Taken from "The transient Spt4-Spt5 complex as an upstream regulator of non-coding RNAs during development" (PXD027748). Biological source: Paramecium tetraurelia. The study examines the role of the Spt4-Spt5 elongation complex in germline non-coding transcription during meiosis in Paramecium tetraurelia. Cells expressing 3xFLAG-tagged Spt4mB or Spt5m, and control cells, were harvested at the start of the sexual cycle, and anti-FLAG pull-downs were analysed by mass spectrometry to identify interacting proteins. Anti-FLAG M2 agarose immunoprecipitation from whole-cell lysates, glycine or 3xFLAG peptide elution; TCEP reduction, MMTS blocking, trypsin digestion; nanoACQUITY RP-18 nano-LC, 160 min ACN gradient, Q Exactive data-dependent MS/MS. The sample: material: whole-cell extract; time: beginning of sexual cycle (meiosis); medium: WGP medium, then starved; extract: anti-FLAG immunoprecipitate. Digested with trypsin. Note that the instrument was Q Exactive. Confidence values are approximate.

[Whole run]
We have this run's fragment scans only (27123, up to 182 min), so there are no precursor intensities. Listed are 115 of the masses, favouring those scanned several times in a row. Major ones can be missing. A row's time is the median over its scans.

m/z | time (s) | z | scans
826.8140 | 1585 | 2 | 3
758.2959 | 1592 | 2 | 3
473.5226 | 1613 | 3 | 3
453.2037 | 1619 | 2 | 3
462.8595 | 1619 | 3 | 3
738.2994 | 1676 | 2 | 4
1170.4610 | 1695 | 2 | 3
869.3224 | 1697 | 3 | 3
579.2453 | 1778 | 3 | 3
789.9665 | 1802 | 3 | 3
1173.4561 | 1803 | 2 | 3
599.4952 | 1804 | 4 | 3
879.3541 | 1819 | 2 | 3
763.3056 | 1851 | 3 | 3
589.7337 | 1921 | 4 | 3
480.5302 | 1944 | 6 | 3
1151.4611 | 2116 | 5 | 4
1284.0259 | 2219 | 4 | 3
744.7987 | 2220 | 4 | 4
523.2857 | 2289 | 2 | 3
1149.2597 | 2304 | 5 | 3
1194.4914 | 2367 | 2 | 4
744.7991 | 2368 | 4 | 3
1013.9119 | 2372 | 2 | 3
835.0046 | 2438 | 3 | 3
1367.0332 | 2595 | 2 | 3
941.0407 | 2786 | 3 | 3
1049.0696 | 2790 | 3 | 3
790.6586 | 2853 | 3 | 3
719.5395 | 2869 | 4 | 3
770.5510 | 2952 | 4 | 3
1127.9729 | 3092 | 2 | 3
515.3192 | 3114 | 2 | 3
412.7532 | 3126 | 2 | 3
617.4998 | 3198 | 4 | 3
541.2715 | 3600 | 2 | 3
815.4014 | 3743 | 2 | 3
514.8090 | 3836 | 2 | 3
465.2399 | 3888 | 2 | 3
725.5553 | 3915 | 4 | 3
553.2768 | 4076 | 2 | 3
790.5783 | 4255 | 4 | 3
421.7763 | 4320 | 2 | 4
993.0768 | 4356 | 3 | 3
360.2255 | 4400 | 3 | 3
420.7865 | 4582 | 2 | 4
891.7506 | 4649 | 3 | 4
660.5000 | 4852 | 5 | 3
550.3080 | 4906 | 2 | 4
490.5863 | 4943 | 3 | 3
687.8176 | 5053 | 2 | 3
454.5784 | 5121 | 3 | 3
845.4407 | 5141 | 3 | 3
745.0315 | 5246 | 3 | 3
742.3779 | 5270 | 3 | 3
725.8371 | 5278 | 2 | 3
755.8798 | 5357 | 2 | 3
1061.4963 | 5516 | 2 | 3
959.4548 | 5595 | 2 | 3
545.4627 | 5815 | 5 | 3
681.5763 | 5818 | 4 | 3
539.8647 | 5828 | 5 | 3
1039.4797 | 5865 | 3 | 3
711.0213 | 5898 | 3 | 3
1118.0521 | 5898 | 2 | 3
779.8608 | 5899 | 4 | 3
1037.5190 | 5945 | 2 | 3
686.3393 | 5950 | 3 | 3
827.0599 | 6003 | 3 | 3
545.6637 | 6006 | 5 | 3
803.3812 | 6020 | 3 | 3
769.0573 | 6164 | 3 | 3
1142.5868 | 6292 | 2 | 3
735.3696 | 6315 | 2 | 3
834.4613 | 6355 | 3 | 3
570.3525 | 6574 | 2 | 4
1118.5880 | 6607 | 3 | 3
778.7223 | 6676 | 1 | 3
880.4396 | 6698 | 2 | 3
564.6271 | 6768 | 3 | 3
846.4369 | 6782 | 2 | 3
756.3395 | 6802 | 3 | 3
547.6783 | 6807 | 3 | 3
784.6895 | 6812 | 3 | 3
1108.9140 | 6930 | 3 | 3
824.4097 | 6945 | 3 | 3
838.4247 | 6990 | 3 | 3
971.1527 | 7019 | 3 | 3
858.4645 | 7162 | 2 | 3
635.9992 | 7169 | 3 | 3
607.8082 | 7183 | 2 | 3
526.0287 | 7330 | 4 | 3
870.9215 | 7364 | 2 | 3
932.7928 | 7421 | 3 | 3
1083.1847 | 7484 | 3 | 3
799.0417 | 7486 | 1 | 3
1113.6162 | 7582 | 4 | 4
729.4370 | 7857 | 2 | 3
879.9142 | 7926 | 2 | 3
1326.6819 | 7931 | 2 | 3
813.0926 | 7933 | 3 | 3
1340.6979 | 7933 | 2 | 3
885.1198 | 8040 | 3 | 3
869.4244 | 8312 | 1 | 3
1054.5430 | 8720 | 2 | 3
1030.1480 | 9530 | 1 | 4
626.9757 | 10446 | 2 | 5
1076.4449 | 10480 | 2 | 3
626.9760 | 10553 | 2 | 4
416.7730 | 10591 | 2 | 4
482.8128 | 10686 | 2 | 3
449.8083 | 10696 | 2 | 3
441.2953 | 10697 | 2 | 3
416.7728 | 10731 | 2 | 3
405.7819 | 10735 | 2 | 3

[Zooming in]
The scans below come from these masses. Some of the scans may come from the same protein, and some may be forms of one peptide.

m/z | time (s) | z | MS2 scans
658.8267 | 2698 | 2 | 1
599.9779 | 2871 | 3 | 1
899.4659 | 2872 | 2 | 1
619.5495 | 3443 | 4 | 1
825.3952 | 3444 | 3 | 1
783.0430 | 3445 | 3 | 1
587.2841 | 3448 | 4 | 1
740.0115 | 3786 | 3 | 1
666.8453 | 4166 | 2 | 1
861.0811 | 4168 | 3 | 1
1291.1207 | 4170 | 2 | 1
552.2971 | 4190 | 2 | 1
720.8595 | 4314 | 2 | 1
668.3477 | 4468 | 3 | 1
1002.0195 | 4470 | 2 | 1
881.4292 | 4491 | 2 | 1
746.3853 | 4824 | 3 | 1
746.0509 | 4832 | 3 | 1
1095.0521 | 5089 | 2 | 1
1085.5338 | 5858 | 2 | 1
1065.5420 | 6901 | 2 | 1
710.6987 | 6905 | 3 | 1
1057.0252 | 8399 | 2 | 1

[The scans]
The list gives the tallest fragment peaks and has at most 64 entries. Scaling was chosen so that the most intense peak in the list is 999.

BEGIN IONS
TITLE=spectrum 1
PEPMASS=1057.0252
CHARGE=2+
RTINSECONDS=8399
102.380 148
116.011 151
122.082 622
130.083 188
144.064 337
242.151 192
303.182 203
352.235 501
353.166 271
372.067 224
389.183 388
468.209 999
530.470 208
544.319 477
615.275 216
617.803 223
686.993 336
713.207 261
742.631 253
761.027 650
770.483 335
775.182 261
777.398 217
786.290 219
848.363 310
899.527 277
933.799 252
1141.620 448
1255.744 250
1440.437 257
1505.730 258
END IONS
Peptide call: [Gln->pyro-Glu]-QLQDFDELNQELIQLQR
Reliability: highly likely, 90%
Labelled peaks: 468.21 (b4); 544.32 (y4); 1141.62 (y9); 770.48 (y6); 899.53 (y7); 615.28 (b5); 303.18 (y2)

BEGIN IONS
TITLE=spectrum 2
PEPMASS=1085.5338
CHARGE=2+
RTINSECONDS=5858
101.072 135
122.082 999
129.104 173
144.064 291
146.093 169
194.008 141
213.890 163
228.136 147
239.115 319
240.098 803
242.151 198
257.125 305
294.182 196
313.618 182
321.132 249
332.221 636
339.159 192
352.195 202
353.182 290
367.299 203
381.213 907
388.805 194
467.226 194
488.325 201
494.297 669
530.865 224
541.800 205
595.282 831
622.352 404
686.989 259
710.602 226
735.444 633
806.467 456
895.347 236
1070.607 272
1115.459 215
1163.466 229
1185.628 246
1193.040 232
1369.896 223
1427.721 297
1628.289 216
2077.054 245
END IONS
Peptide call: QQLNQMNENYTALQLSFK
Reliability: almost certain, 99%
Labelled peaks: 381.21 (y3); 595.28 (b5-17); 240.10 (b2-17); 494.30 (y4); 735.44 (y6); 806.47 (y7); 622.35 (y5); 239.12 (b2-18); 257.13 (b2); 1427.72 (y12); 353.18 (b3-17); 1070.61 (y9); 352.20 (b3-18); 242.15 (QL internal); 294.18 (y2); 467.23 (b4-17); 129.10 (y1-18); 228.14 (LN internal); 101.07 (a1)

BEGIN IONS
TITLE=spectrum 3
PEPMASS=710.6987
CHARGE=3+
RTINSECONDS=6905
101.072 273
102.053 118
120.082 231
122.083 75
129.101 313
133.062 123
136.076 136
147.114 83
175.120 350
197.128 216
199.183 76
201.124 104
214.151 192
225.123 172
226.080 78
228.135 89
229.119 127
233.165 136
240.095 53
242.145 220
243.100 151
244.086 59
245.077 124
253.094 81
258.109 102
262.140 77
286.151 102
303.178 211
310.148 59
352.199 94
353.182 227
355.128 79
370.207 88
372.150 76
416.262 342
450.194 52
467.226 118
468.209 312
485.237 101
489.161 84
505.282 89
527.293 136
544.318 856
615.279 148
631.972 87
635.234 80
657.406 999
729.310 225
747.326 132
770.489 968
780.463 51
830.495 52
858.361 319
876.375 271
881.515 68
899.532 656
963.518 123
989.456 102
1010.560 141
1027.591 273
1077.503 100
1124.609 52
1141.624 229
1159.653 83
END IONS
Relative to scan 1, this peptide measures about 17.04 Da heavier. Shared peaks include that scan's y2, y4, y6, y7 and y9. Shifted by that mass: scan 1's b4 to 485.24.
Peptide call: QLQDFDELNQELIQLQR
Reliability: almost certain, 99%
Labelled peaks: 657.41 (y5); 770.49 (y6); 544.32 (y4); 899.53 (y7); 175.12 (y1); 416.26 (y3); 858.36 (b7-18); 468.21 (b4-17); 1027.59 (y8); 101.07 (a1); 876.38 (b7); 120.08 (immonium F); 1141.62 (y9); 353.18 (b3-17); 303.18 (y2); 225.12 (b2-17); 615.28 (b5-17); 1010.56 (y8-17); 527.29 (y4-17); 747.33 (b6); 245.08 (DE internal); 467.23 (b4-18); 989.46 (b8); 286.15 (y2-17); 258.11 (QE internal); 485.24 (b4); 352.20 (b3-18); 228.14 (LN internal); 370.21 (b3); 372.15 (NQE internal); 881.52 (y7-18); 1124.61 (y9-17)

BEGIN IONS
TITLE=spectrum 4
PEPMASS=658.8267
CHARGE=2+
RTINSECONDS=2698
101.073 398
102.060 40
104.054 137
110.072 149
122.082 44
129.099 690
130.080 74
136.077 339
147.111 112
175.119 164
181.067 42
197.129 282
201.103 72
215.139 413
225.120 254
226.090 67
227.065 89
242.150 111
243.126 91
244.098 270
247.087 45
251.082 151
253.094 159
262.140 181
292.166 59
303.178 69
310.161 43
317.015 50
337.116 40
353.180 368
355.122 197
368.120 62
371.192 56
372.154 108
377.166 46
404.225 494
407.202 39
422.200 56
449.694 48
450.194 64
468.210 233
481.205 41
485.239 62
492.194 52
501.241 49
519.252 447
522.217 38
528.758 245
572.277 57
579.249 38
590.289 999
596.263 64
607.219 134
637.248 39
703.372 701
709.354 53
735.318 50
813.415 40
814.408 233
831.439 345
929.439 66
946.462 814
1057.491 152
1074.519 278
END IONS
Peptide call: ELQDQLADTQR
Reliability: almost certain, 99%
Labelled peaks: 590.29 (y5); 946.46 (y8); 703.37 (y6); 404.23 (y3); 519.25 (y4); 215.14 (a2); 353.18 (b3-18); 831.44 (y7); 1074.52 (y9); 225.12 (b2-18); 528.76 (y9-18(2+)); 468.21 (b4-18); 814.41 (y7-17); 175.12 (y1); 1057.49 (y9-17); 242.15 (LQ internal); 372.15 (QDQ internal); 303.18 (y2); 929.44 (y8-17); 596.26 (b5-18); 485.24 (LQDQ internal); 572.28 (y5-18); 371.19 (b3); 709.35 (b6-18); 501.24 (y4-18); 813.42 (y7-18)

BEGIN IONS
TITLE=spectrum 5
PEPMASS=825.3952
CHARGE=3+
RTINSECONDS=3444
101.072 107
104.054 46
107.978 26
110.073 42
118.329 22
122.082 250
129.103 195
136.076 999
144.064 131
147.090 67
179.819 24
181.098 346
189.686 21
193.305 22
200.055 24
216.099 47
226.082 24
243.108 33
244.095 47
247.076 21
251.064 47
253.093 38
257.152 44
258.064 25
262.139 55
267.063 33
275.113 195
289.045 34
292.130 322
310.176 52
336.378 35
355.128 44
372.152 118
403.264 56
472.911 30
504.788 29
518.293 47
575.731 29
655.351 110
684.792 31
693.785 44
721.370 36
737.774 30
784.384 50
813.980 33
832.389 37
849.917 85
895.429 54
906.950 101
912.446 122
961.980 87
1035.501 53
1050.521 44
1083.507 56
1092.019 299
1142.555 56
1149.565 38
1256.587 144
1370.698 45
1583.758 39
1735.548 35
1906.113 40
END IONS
Peptide call: YQNEQLNSQLNMVQEHDKQK
Reliability: highly likely, 90%
Labelled peaks: 136.08 (immonium Y); 292.13 (b2); 1092.02 (y18(2+)); 129.10 (y1-18); 1256.59 (y10); 912.45 (y7); 372.15 (QNE internal); 655.35 (y5); 961.98 (y16-17(2+)); 849.92 (y14(2+)); 403.26 (y3); 1083.51 (y18-17(2+)); 1142.56 (y9); 895.43 (y7-17); 784.38 (y6); 518.29 (y4); 216.10 (SQ internal); 104.05 (immonium M); 110.07 (immonium H); 253.09 (HD internal); 243.11 (QN internal)

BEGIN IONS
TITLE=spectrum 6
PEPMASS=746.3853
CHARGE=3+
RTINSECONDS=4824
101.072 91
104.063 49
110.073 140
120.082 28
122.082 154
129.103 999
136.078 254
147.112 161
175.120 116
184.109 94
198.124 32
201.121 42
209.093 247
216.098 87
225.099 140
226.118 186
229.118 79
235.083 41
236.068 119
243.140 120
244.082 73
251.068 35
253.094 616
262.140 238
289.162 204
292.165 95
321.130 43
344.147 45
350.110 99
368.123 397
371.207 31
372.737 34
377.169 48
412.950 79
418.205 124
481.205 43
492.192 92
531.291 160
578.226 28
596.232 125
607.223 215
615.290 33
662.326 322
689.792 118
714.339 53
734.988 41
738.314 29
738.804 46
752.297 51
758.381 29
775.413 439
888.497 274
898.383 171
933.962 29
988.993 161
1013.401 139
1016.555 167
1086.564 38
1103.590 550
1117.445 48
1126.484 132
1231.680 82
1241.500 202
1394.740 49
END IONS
Peptide call: NKQDLDQYKSQLLMIENR as its M+1 isotope
Reliability: almost certain, 98%
Labelled peaks: 1103.59 (y9); 775.41 (y6); 662.33 (y5); 888.50 (y7); 136.08 (immonium Y); 289.16 (y2); 226.12 (b2-17); 1016.56 (y8); 988.99 (y16-17(2+)); 531.29 (y4); 418.21 (y3); 175.12 (y1); 101.07 (immonium Q); 1231.68 (y10); 714.34 (b6); 1394.74 (y11); 344.15 (DLD internal); 1086.56 (y9-17); 371.21 (b3); 758.38 (y6-17)

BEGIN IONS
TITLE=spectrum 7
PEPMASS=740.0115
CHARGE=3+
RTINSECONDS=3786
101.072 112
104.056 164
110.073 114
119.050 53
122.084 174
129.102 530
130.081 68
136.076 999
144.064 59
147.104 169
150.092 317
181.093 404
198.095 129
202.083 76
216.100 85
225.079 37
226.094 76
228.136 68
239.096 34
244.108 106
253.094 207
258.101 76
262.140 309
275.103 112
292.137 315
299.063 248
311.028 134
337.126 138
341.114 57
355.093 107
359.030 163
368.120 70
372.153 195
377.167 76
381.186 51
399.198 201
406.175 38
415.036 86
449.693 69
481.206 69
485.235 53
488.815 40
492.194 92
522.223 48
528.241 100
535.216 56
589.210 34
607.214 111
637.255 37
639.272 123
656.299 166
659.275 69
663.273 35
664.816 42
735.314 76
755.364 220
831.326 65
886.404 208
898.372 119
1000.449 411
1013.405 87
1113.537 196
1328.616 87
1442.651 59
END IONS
Compared with scan 5, this peptide measures about 256.15 Da lighter. Shifted by that mass: that scan's y4 to 262.14 (y2 here), y5 to 399.20 (y3 here), y6 to 528.24 (y4 here), y7 to 656.30 (y5 here), y9 to 886.40 (y7 here).
Peptide call: YQNEQLNSQLNMVQEHDK
Reliability: almost certain, 99%
Labelled peaks: 136.08 (immonium Y); 129.10 (y1-18); 1000.45 (y8); 262.14 (y2); 755.36 (y6); 886.40 (y7); 399.20 (y3); 1113.54 (y9); 372.15 (QNE internal); 656.30 (y5); 639.27 (y5-17); 110.07 (immonium H); 275.10 (b2-17); 101.07 (immonium Q); 528.24 (y4); 1328.62 (y11); 1442.65 (y12); 535.22 (b4); 485.24 (NEQL internal); 381.19 (y3-18); 664.82 (y11(2+)); 406.18 (b3); 663.27 (b5)

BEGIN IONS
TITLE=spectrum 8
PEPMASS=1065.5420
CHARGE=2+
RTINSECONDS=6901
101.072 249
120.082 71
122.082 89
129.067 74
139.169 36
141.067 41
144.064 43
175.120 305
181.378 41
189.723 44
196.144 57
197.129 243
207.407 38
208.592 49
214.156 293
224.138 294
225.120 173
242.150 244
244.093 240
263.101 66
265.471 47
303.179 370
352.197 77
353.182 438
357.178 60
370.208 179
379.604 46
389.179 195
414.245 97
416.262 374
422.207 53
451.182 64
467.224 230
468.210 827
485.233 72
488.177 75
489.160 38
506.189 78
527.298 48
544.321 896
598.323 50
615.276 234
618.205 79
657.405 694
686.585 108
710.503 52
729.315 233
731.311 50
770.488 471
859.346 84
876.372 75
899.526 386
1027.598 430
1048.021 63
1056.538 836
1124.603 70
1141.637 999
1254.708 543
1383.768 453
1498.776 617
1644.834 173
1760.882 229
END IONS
The same neutral mass as scan 3, at another charge and at about the same time. Shared peaks include scan 3's y2, y3, y4, y5, y6, y7, y8 and y9.
Peptide call: QLQDFDELNQELIQLQR
Reliability: almost certain, 99%
Labelled peaks: 1141.64 (y9); 544.32 (y4); 1056.54 (precursor-18(2+)); 468.21 (b4-17); 657.41 (y5); 1498.78 (y12); 1254.71 (y10); 770.49 (y6); 1383.77 (y11); 353.18 (b3-17); 1027.60 (y8); 899.53 (y7); 416.26 (y3); 303.18 (y2); 175.12 (y1); 224.14 (b2-18); 214.16 (a2); 101.07 (a1); 242.15 (b2); 244.09 (QD internal); 615.28 (b5-17); 729.32 (b6-18); 467.22 (b4-18); 1760.88 (y14); 370.21 (b3); 225.12 (b2-17); 859.35 (b7-17); 506.19 (QDFD internal); 352.20 (b3-18); 876.37 (b7); 485.23 (b4); 120.08 (immonium F); 1124.60 (y9-17); 263.10 (DF internal); 357.18 (LQD internal); 527.30 (y4-17)

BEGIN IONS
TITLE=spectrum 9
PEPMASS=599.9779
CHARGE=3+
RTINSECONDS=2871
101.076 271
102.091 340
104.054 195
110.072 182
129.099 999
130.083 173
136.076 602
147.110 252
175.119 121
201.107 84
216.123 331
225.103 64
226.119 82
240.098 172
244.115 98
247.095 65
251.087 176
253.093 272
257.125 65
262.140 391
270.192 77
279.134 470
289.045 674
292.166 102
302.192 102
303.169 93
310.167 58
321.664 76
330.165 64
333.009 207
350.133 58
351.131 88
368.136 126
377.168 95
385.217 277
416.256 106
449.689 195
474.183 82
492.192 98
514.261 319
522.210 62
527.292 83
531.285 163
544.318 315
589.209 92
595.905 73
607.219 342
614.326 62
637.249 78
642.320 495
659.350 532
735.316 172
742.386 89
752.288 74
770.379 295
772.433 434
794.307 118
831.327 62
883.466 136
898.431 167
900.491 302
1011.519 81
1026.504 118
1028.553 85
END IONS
Peptide call: RIDEQQQQLDQLQR
Reliability: almost certain, 99%
Labelled peaks: 659.35 (y5); 642.32 (b5); 772.43 (y6); 514.26 (b4); 544.32 (y4); 900.49 (y7); 770.38 (b6); 385.22 (b3); 898.43 (b7); 883.47 (y7-17); 175.12 (y1); 1026.50 (b8); 416.26 (y3); 742.39 (a6); 1028.55 (y8); 527.29 (y4-17); 1011.52 (y8-17); 270.19 (b2); 321.66 (b5(2+)); 614.33 (a5)

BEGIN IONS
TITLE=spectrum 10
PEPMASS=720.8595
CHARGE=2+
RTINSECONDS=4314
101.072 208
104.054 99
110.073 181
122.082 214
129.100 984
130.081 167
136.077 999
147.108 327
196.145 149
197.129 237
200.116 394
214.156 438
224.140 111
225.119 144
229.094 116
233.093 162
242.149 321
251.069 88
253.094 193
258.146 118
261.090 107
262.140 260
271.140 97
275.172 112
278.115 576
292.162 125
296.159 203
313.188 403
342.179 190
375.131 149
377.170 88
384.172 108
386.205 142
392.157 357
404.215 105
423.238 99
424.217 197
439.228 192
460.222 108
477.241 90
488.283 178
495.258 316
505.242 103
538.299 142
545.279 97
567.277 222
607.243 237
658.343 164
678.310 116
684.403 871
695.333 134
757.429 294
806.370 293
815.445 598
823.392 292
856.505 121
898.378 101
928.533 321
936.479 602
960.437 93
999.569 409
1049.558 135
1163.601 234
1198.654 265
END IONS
Peptide call: YNNLLQQYEQK
Reliability: almost certain, 99%
Labelled peaks: 136.08 (immonium Y); 936.48 (y7); 278.12 (b2); 392.16 (b3); 806.37 (y6-17); 823.39 (y6); 1163.60 (y9); 567.28 (y4); 101.07 (immonium Q); 342.18 (NNL internal); 375.13 (b3-17); 386.21 (y3-18); 1049.56 (y8); 695.33 (y5); 258.15 (y2-17); 678.31 (y5-17); 275.17 (y2); 460.22 (y7-17(2+)); 261.09 (b2-17); 404.22 (y3); 505.24 (b4)

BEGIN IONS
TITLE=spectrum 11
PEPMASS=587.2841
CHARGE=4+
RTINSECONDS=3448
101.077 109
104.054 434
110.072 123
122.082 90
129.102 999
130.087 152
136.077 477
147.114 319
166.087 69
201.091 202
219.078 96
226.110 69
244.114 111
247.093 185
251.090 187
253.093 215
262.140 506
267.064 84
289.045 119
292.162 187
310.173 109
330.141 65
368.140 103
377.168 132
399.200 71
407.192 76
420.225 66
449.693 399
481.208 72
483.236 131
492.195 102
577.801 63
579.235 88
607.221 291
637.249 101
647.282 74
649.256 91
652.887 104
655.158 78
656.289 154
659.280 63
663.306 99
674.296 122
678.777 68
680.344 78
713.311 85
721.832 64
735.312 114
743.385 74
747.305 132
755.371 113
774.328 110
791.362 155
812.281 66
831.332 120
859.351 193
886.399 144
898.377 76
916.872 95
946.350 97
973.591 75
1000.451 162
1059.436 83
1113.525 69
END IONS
Compared with scan 7, this peptide measures about 128.09 Da heavier. Recurring here: scan 7's y2, y3, y5, y6, y7, y8 and y9. Moved by the same mass: that scan's b4 to 663.31 (b5 here), b5 to 791.36 (b6 here).
Peptide call: KYQNEQLNSQLNMVQEHDK
Reliability: almost certain, 99%
Labelled peaks: 129.10 (y1-18); 262.14 (y2); 136.08 (immonium Y); 104.05 (immonium M); 147.11 (y1); 292.16 (b2); 1000.45 (y8); 791.36 (b6); 656.29 (y5); 130.09 (y1-17); 886.40 (y7); 110.07 (immonium H); 755.37 (y6); 774.33 (b6-17); 663.31 (b5); 713.31 (y12-17(2+)); 399.20 (y3); 1113.53 (y9); 420.23 (b3); 330.14 (NSQ internal); 721.83 (y12(2+))

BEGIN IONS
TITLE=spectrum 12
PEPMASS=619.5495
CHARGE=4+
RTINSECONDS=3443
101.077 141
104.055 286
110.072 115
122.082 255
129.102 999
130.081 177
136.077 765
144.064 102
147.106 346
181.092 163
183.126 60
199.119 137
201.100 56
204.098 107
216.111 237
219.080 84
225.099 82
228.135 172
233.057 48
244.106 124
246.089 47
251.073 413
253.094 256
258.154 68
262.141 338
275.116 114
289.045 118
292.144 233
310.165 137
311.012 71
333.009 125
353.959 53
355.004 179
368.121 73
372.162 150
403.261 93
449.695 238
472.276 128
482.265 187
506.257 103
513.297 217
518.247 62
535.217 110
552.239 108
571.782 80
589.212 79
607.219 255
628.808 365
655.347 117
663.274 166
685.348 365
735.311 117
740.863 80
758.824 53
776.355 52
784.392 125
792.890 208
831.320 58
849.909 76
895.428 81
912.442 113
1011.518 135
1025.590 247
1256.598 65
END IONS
Peptide call: YQNEQLNSQLNMVQEHDKQK as its M+1 isotope
Reliability: almost certain, 99%
Labelled peaks: 129.10 (y1-18); 136.08 (immonium Y); 685.35 (y11(2+)); 628.81 (y10(2+)); 262.14 (y6(3+)); 104.06 (immonium M); 792.89 (y13(2+)); 663.27 (b5); 1011.52 (y8); 784.39 (y6); 655.35 (y5); 110.07 (immonium H); 912.44 (y7); 535.22 (b4); 506.26 (y8(2+)); 403.26 (y3); 895.43 (y7-17); 740.86 (y12-17(2+)); 571.78 (y9(2+)); 849.91 (y14(2+)); 1256.60 (y10); 776.36 (b6)

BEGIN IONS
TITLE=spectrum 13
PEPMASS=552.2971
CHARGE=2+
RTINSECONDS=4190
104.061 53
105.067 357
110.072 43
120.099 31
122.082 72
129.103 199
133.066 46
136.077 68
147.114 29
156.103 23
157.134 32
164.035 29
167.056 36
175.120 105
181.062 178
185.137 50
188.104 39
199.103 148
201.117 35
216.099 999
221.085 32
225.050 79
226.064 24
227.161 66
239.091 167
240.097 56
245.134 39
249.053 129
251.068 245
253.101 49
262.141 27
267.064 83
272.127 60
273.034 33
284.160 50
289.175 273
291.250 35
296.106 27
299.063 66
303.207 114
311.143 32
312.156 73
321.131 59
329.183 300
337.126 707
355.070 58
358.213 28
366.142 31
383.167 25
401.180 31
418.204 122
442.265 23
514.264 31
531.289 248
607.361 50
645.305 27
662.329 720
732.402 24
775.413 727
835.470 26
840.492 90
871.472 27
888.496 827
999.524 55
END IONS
Peptide call: SQLLMIENR
Reliability: almost certain, 99%
Labelled peaks: 216.10 (b2); 888.50 (y7); 775.41 (y6); 662.33 (y5); 329.18 (b3); 531.29 (y4); 418.20 (y3); 175.12 (y1); 312.16 (b3-17); 999.52 (y8-17); 188.10 (a2); 245.13 (LM internal); 401.18 (y3-17); 514.26 (y4-17); 358.21 (LLM internal); 871.47 (y7-17); 645.31 (y5-17); 442.27 (b4)

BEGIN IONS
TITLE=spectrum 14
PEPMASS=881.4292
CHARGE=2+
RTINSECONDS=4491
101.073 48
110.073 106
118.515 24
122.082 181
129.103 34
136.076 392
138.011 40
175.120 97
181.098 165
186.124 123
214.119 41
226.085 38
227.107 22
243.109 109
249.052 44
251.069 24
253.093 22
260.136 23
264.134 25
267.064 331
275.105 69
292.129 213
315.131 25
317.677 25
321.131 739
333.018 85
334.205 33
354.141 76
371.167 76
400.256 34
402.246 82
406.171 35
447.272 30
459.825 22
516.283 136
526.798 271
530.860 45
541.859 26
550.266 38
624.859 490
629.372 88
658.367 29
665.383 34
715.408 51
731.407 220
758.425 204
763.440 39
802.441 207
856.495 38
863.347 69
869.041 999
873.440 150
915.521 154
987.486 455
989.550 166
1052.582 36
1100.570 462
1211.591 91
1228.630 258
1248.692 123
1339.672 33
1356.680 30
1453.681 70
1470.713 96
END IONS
Peptide call: YQNQQLNDELNNLR
Reliability: almost certain, 99%
Labelled peaks: 1100.57 (y9); 987.49 (y8); 136.08 (immonium Y); 1228.63 (y10); 292.13 (b2); 758.43 (y6); 873.44 (y7); 516.28 (y4); 175.12 (y1); 1470.71 (y12); 1211.59 (y10-17); 629.37 (y5); 402.25 (y3); 371.17 (QNQ internal); 275.11 (b2-17); 406.17 (b3); 1339.67 (y11-17); 1356.68 (y11); 264.13 (a2)

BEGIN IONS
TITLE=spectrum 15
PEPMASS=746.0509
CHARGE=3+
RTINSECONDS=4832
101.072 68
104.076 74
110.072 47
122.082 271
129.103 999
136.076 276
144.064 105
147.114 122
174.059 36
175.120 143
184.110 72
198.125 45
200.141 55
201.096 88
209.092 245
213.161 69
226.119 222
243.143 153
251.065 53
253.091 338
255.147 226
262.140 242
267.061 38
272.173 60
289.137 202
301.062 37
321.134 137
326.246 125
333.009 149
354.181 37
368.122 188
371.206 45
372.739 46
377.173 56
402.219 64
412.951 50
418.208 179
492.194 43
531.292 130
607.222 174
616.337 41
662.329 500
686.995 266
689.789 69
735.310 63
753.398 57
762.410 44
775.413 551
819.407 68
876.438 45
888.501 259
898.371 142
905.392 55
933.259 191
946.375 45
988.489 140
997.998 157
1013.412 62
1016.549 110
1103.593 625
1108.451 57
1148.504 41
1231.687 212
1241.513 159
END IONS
Against scan 13, this peptide measures about 1132.55 Da heavier. The peaks in common include scan 13's y1, y3, y4, y5, y6 and y7.
Peptide call: NKQDLDQYKSQLLMIENR
Reliability: almost certain, 99%
Labelled peaks: 1103.59 (y9); 775.41 (y6); 662.33 (y5); 136.08 (immonium Y); 888.50 (y7); 226.12 (b2-17); 1231.69 (y10); 418.21 (y3); 243.14 (b2); 175.12 (y1); 988.49 (y16-18(2+)); 531.29 (y4); 1016.55 (y8); 201.10 (y3-17(2+)); 101.07 (immonium Q); 819.41 (y13(2+)); 753.40 (y12-17(2+)); 371.21 (b3); 616.34 (y10(2+)); 354.18 (b3-17)

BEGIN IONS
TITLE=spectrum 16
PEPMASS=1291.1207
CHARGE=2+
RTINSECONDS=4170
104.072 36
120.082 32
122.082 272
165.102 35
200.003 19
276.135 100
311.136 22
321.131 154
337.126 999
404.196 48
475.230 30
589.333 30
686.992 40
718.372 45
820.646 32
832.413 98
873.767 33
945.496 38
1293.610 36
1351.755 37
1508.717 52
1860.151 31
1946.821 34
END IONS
Peptide call: FQQAQNDLQSQNYALNESNQLK
Reliability: highly likely, 90%
Labelled peaks: 276.14 (b2); 832.41 (y7); 1508.72 (y13); 404.20 (b3); 718.37 (y6); 945.50 (y8); 120.08 (immonium F); 589.33 (y5); 475.23 (b4)

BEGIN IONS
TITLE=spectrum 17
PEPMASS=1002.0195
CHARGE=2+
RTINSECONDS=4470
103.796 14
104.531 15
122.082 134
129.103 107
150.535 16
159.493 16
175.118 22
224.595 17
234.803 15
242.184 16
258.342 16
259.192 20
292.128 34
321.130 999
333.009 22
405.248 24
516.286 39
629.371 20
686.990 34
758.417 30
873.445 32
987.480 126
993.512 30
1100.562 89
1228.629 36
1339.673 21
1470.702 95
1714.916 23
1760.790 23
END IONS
Relative to scan 14, this peptide measures about 241.18 Da heavier. Shared peaks include that scan's y4, y5, y6, y7, y8, y9, y10 and y12.
Peptide call: LKYQNQQLNDELNNLR
Reliability: almost certain, 99%
Labelled peaks: 987.48 (y8); 1470.70 (y12); 1100.56 (y9); 516.29 (y4); 1228.63 (y10); 873.45 (y7); 758.42 (y6); 993.51 (precursor-17(2+)); 405.25 (b3); 175.12 (y1); 1339.67 (y11-17); 629.37 (y5); 242.18 (b2)

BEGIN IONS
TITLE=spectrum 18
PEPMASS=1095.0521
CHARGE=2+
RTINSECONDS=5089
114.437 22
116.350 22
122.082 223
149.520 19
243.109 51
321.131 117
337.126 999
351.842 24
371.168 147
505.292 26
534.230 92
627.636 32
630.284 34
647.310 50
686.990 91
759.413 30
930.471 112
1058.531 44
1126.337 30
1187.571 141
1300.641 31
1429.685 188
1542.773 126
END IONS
Peptide call: NQQYLIELEQGNTQLQNR
Reliability: almost certain, 99%
Labelled peaks: 1429.69 (y12); 371.17 (b3); 1187.57 (y10); 1542.77 (y13); 930.47 (y8); 534.23 (b4); 243.11 (b2); 647.31 (b5); 1058.53 (y9); 630.28 (b5-17); 1300.64 (y11); 759.41 (y6)

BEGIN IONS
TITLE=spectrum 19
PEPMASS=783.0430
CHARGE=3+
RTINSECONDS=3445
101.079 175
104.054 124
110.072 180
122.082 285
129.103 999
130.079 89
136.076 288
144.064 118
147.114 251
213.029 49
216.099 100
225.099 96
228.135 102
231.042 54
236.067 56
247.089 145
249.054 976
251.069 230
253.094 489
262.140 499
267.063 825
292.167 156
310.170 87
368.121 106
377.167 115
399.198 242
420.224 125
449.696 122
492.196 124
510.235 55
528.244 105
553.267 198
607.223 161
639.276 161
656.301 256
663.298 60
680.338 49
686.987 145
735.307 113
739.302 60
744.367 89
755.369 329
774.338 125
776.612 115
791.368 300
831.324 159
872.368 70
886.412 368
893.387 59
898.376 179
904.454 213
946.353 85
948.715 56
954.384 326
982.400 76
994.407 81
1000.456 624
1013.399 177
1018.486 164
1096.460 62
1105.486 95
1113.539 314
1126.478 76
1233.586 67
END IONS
Peptide call: KYQNEQLNSQLNMVQEHDK as its M+1 isotope
Reliability: almost certain, 99%
Labelled peaks: 129.10 (y1-18); 1000.46 (y8); 262.14 (y2); 253.09 (HD internal); 886.41 (y7); 755.37 (y6); 1113.54 (y9); 791.37 (b6); 136.08 (immonium Y); 656.30 (y5); 147.11 (y1); 399.20 (y3); 904.45 (b7); 553.27 (b9(2+)); 110.07 (immonium H); 1018.49 (b8); 639.28 (y5-17); 292.17 (b2); 774.34 (b6-17); 420.22 (b3); 104.05 (immonium M); 528.24 (y4); 228.14 (LN internal); 216.10 (SQ internal); 225.10 (HD-28 internal); 1233.59 (b10); 510.24 (y4-18)

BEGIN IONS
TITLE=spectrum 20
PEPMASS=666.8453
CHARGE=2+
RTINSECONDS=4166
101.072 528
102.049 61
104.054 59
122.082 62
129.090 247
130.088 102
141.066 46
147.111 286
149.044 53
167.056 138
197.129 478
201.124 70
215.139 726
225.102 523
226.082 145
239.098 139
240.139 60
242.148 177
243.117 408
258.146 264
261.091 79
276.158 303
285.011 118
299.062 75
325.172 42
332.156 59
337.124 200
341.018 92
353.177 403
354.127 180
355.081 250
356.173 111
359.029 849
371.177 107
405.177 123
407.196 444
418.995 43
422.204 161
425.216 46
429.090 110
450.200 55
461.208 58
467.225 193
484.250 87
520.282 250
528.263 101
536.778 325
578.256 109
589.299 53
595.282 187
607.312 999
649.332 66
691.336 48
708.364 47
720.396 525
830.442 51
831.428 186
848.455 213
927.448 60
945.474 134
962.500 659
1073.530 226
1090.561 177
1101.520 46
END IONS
Peptide call: ELQNQISLMEK
Reliability: almost certain, 99%
Labelled peaks: 607.31 (y5); 215.14 (a2); 962.50 (y8); 101.07 (immonium Q); 720.40 (y6); 407.20 (y3); 353.18 (b3-18); 536.78 (y9-18(2+)); 276.16 (y2); 147.11 (y1); 258.15 (y2-18); 520.28 (y4); 1073.53 (y9-17); 848.46 (y7); 467.23 (b4-18); 595.28 (b5-18); 831.43 (y7-17); 242.15 (LQ internal); 1090.56 (y9); 945.47 (y8-17); 130.09 (y1-17); 484.25 (LQNQ internal); 261.09 (ME internal); 201.12 (IS internal); 104.05 (immonium M); 461.21 (SLME internal); 589.30 (y5-18); 830.44 (y7-18); 708.36 (b6-18)

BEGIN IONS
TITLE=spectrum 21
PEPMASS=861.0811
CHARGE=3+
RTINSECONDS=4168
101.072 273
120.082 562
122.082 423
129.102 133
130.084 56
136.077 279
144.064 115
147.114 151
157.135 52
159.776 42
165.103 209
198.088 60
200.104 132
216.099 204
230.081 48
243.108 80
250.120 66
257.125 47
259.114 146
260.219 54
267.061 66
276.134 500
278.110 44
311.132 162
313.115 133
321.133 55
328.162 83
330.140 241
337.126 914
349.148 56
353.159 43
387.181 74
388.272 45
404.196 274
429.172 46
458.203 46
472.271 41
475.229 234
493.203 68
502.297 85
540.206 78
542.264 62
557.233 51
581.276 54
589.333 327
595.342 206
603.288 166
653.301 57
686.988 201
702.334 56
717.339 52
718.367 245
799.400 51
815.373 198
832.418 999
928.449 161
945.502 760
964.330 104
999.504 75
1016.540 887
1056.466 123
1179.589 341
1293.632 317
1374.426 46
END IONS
Same neutral mass as scan 16, at another charge and at about the same time. Shared peaks include that scan's b2, b3, b4, y5, y6, y7 and y8.
Peptide call: FQQAQNDLQSQNYALNESNQLK
Reliability: almost certain, 99%
Labelled peaks: 832.42 (y7); 1016.54 (y9); 945.50 (y8); 120.08 (immonium F); 276.13 (b2); 1179.59 (y10); 589.33 (y5); 1293.63 (y11); 136.08 (immonium Y); 404.20 (b3); 101.07 (immonium Q); 718.37 (y6); 330.14 (SQN internal); 475.23 (b4); 216.10 (QS internal); 815.37 (y7-17); 603.29 (b5); 147.11 (y1); 129.10 (y1-18); 200.10 (QA internal); 1056.47 (b9-17); 502.30 (y4); 328.16 (QQA internal); 243.11 (QN internal); 999.50 (y9-17); 493.20 (SQNY internal); 198.09 (QS-18 internal); 130.08 (y1-17); 717.34 (b6); 257.13 (QQ internal); 458.20 (b4-17); 429.17 (AQND internal)

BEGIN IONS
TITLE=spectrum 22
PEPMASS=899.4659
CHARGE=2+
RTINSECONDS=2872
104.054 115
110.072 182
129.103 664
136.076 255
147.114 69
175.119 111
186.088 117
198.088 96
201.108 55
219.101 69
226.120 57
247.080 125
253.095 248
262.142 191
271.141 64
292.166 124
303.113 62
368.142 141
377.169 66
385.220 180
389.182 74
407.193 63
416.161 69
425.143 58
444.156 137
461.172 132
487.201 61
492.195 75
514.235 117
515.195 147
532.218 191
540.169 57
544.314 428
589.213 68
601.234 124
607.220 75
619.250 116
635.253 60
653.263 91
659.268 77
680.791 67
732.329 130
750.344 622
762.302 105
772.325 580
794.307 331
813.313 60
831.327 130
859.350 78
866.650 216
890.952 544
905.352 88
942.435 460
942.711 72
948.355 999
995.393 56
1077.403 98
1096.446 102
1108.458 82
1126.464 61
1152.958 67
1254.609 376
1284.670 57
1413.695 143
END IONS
Peptide call: RIDEQQQQLDQLQR
Reliability: highly likely, 90%
Labelled peaks: 890.95 (precursor-17(2+)); 1254.61 (b10); 385.22 (b3); 175.12 (y1); 1284.67 (y10)

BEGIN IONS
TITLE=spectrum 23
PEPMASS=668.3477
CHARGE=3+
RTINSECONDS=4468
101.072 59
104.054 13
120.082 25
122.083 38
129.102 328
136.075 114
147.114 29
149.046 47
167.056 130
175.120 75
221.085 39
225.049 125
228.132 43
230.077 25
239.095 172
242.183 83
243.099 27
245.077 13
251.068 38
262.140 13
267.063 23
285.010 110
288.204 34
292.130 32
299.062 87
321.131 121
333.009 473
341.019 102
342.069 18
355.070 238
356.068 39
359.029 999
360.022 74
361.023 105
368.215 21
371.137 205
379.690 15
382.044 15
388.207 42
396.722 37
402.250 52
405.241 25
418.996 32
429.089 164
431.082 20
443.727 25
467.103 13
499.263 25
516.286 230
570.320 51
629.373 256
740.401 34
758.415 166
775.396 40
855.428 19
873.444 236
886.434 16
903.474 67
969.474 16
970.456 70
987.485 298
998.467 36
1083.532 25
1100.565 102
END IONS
Same neutral mass as scan 17, in a different charge state and at about the same time. Recurring here: that scan's b2, y1, y4, y5, y6, y7, y8 and y9.
Peptide call: LKYQNQQLNDELNNLR
Reliability: almost certain, 99%
Labelled peaks: 987.49 (y8); 629.37 (y5); 873.44 (y7); 516.29 (y4); 758.42 (y6); 136.08 (immonium Y); 1100.57 (y9); 242.18 (b2); 175.12 (y1); 970.46 (y8-17); 903.47 (b7); 101.07 (immonium Q); 402.25 (y3); 388.21 (b6(2+)); 775.40 (b6); 288.20 (y2); 740.40 (y6-18); 1083.53 (y9-17); 499.26 (y4-17); 443.73 (b7-17(2+)); 855.43 (y7-18); 969.47 (y8-18); 886.43 (b7-17); 379.69 (b6-17(2+))

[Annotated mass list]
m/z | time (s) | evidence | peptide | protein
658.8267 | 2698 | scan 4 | ELQDQLADTQR | Uncharacterized protein (A0CUZ8)
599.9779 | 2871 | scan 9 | RIDEQQQQLDQLQR | Uncharacterized protein (A0CUZ8)
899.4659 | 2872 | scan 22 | RIDEQQQQLDQLQR | Uncharacterized protein (A0CUZ8)
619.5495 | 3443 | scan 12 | YQNEQLNSQLNMVQEHDKQK as its M+1 isotope | Uncharacterized protein (A0CUZ8)
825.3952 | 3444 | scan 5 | YQNEQLNSQLNMVQEHDKQK | Uncharacterized protein (A0CUZ8)
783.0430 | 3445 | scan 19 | KYQNEQLNSQLNMVQEHDK as its M+1 isotope | Uncharacterized protein (A0CUZ8)
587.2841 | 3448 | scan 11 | KYQNEQLNSQLNMVQEHDK | Uncharacterized protein (A0CUZ8)
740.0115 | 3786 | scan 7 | YQNEQLNSQLNMVQEHDK | Uncharacterized protein (A0CUZ8)
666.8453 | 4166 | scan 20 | ELQNQISLMEK | Uncharacterized protein (A0CUZ8)
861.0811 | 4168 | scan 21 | FQQAQNDLQSQNYALNESNQLK | Uncharacterized protein (A0CUZ8)
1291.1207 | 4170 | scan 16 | FQQAQNDLQSQNYALNESNQLK | Uncharacterized protein (A0CUZ8)
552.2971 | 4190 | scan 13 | SQLLMIENR | Uncharacterized protein (A0CUZ8)
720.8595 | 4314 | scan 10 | YNNLLQQYEQK | Uncharacterized protein (A0CUZ8)
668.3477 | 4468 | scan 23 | LKYQNQQLNDELNNLR | Uncharacterized protein (A0CUZ8)
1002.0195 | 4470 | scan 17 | LKYQNQQLNDELNNLR | Uncharacterized protein (A0CUZ8)
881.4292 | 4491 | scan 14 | YQNQQLNDELNNLR | Uncharacterized protein (A0CUZ8)
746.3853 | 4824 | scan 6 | NKQDLDQYKSQLLMIENR as its M+1 isotope | Uncharacterized protein (A0CUZ8)
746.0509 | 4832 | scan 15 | NKQDLDQYKSQLLMIENR | Uncharacterized protein (A0CUZ8)
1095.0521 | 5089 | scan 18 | NQQYLIELEQGNTQLQNR | Uncharacterized protein (A0CUZ8)
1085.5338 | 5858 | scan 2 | QQLNQMNENYTALQLSFK | Uncharacterized protein (A0CUZ8)
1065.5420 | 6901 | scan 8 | QLQDFDELNQELIQLQR | Uncharacterized protein (A0CUZ8)
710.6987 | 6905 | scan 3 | QLQDFDELNQELIQLQR | Uncharacterized protein (A0CUZ8)
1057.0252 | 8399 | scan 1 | [Gln->pyro-Glu]-QLQDFDELNQELIQLQR | Uncharacterized protein (A0CUZ8)

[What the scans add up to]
- Scans 1, 2, 3, 4, 5, 6, 7, 8, 9, 10, 11, 12, 13, 14, 15, 16, 17, 18, 19, 20, 21, 22 and 23: 15 peptides of Uncharacterized protein (GSPATT00010783001, A0CUZ8). These scans cover residues 312-329, 332-342, 353-366, 375-406, 416-426, 429-446, 451-467, 479-496, 508-523 and 533-554 of its 1389 residues.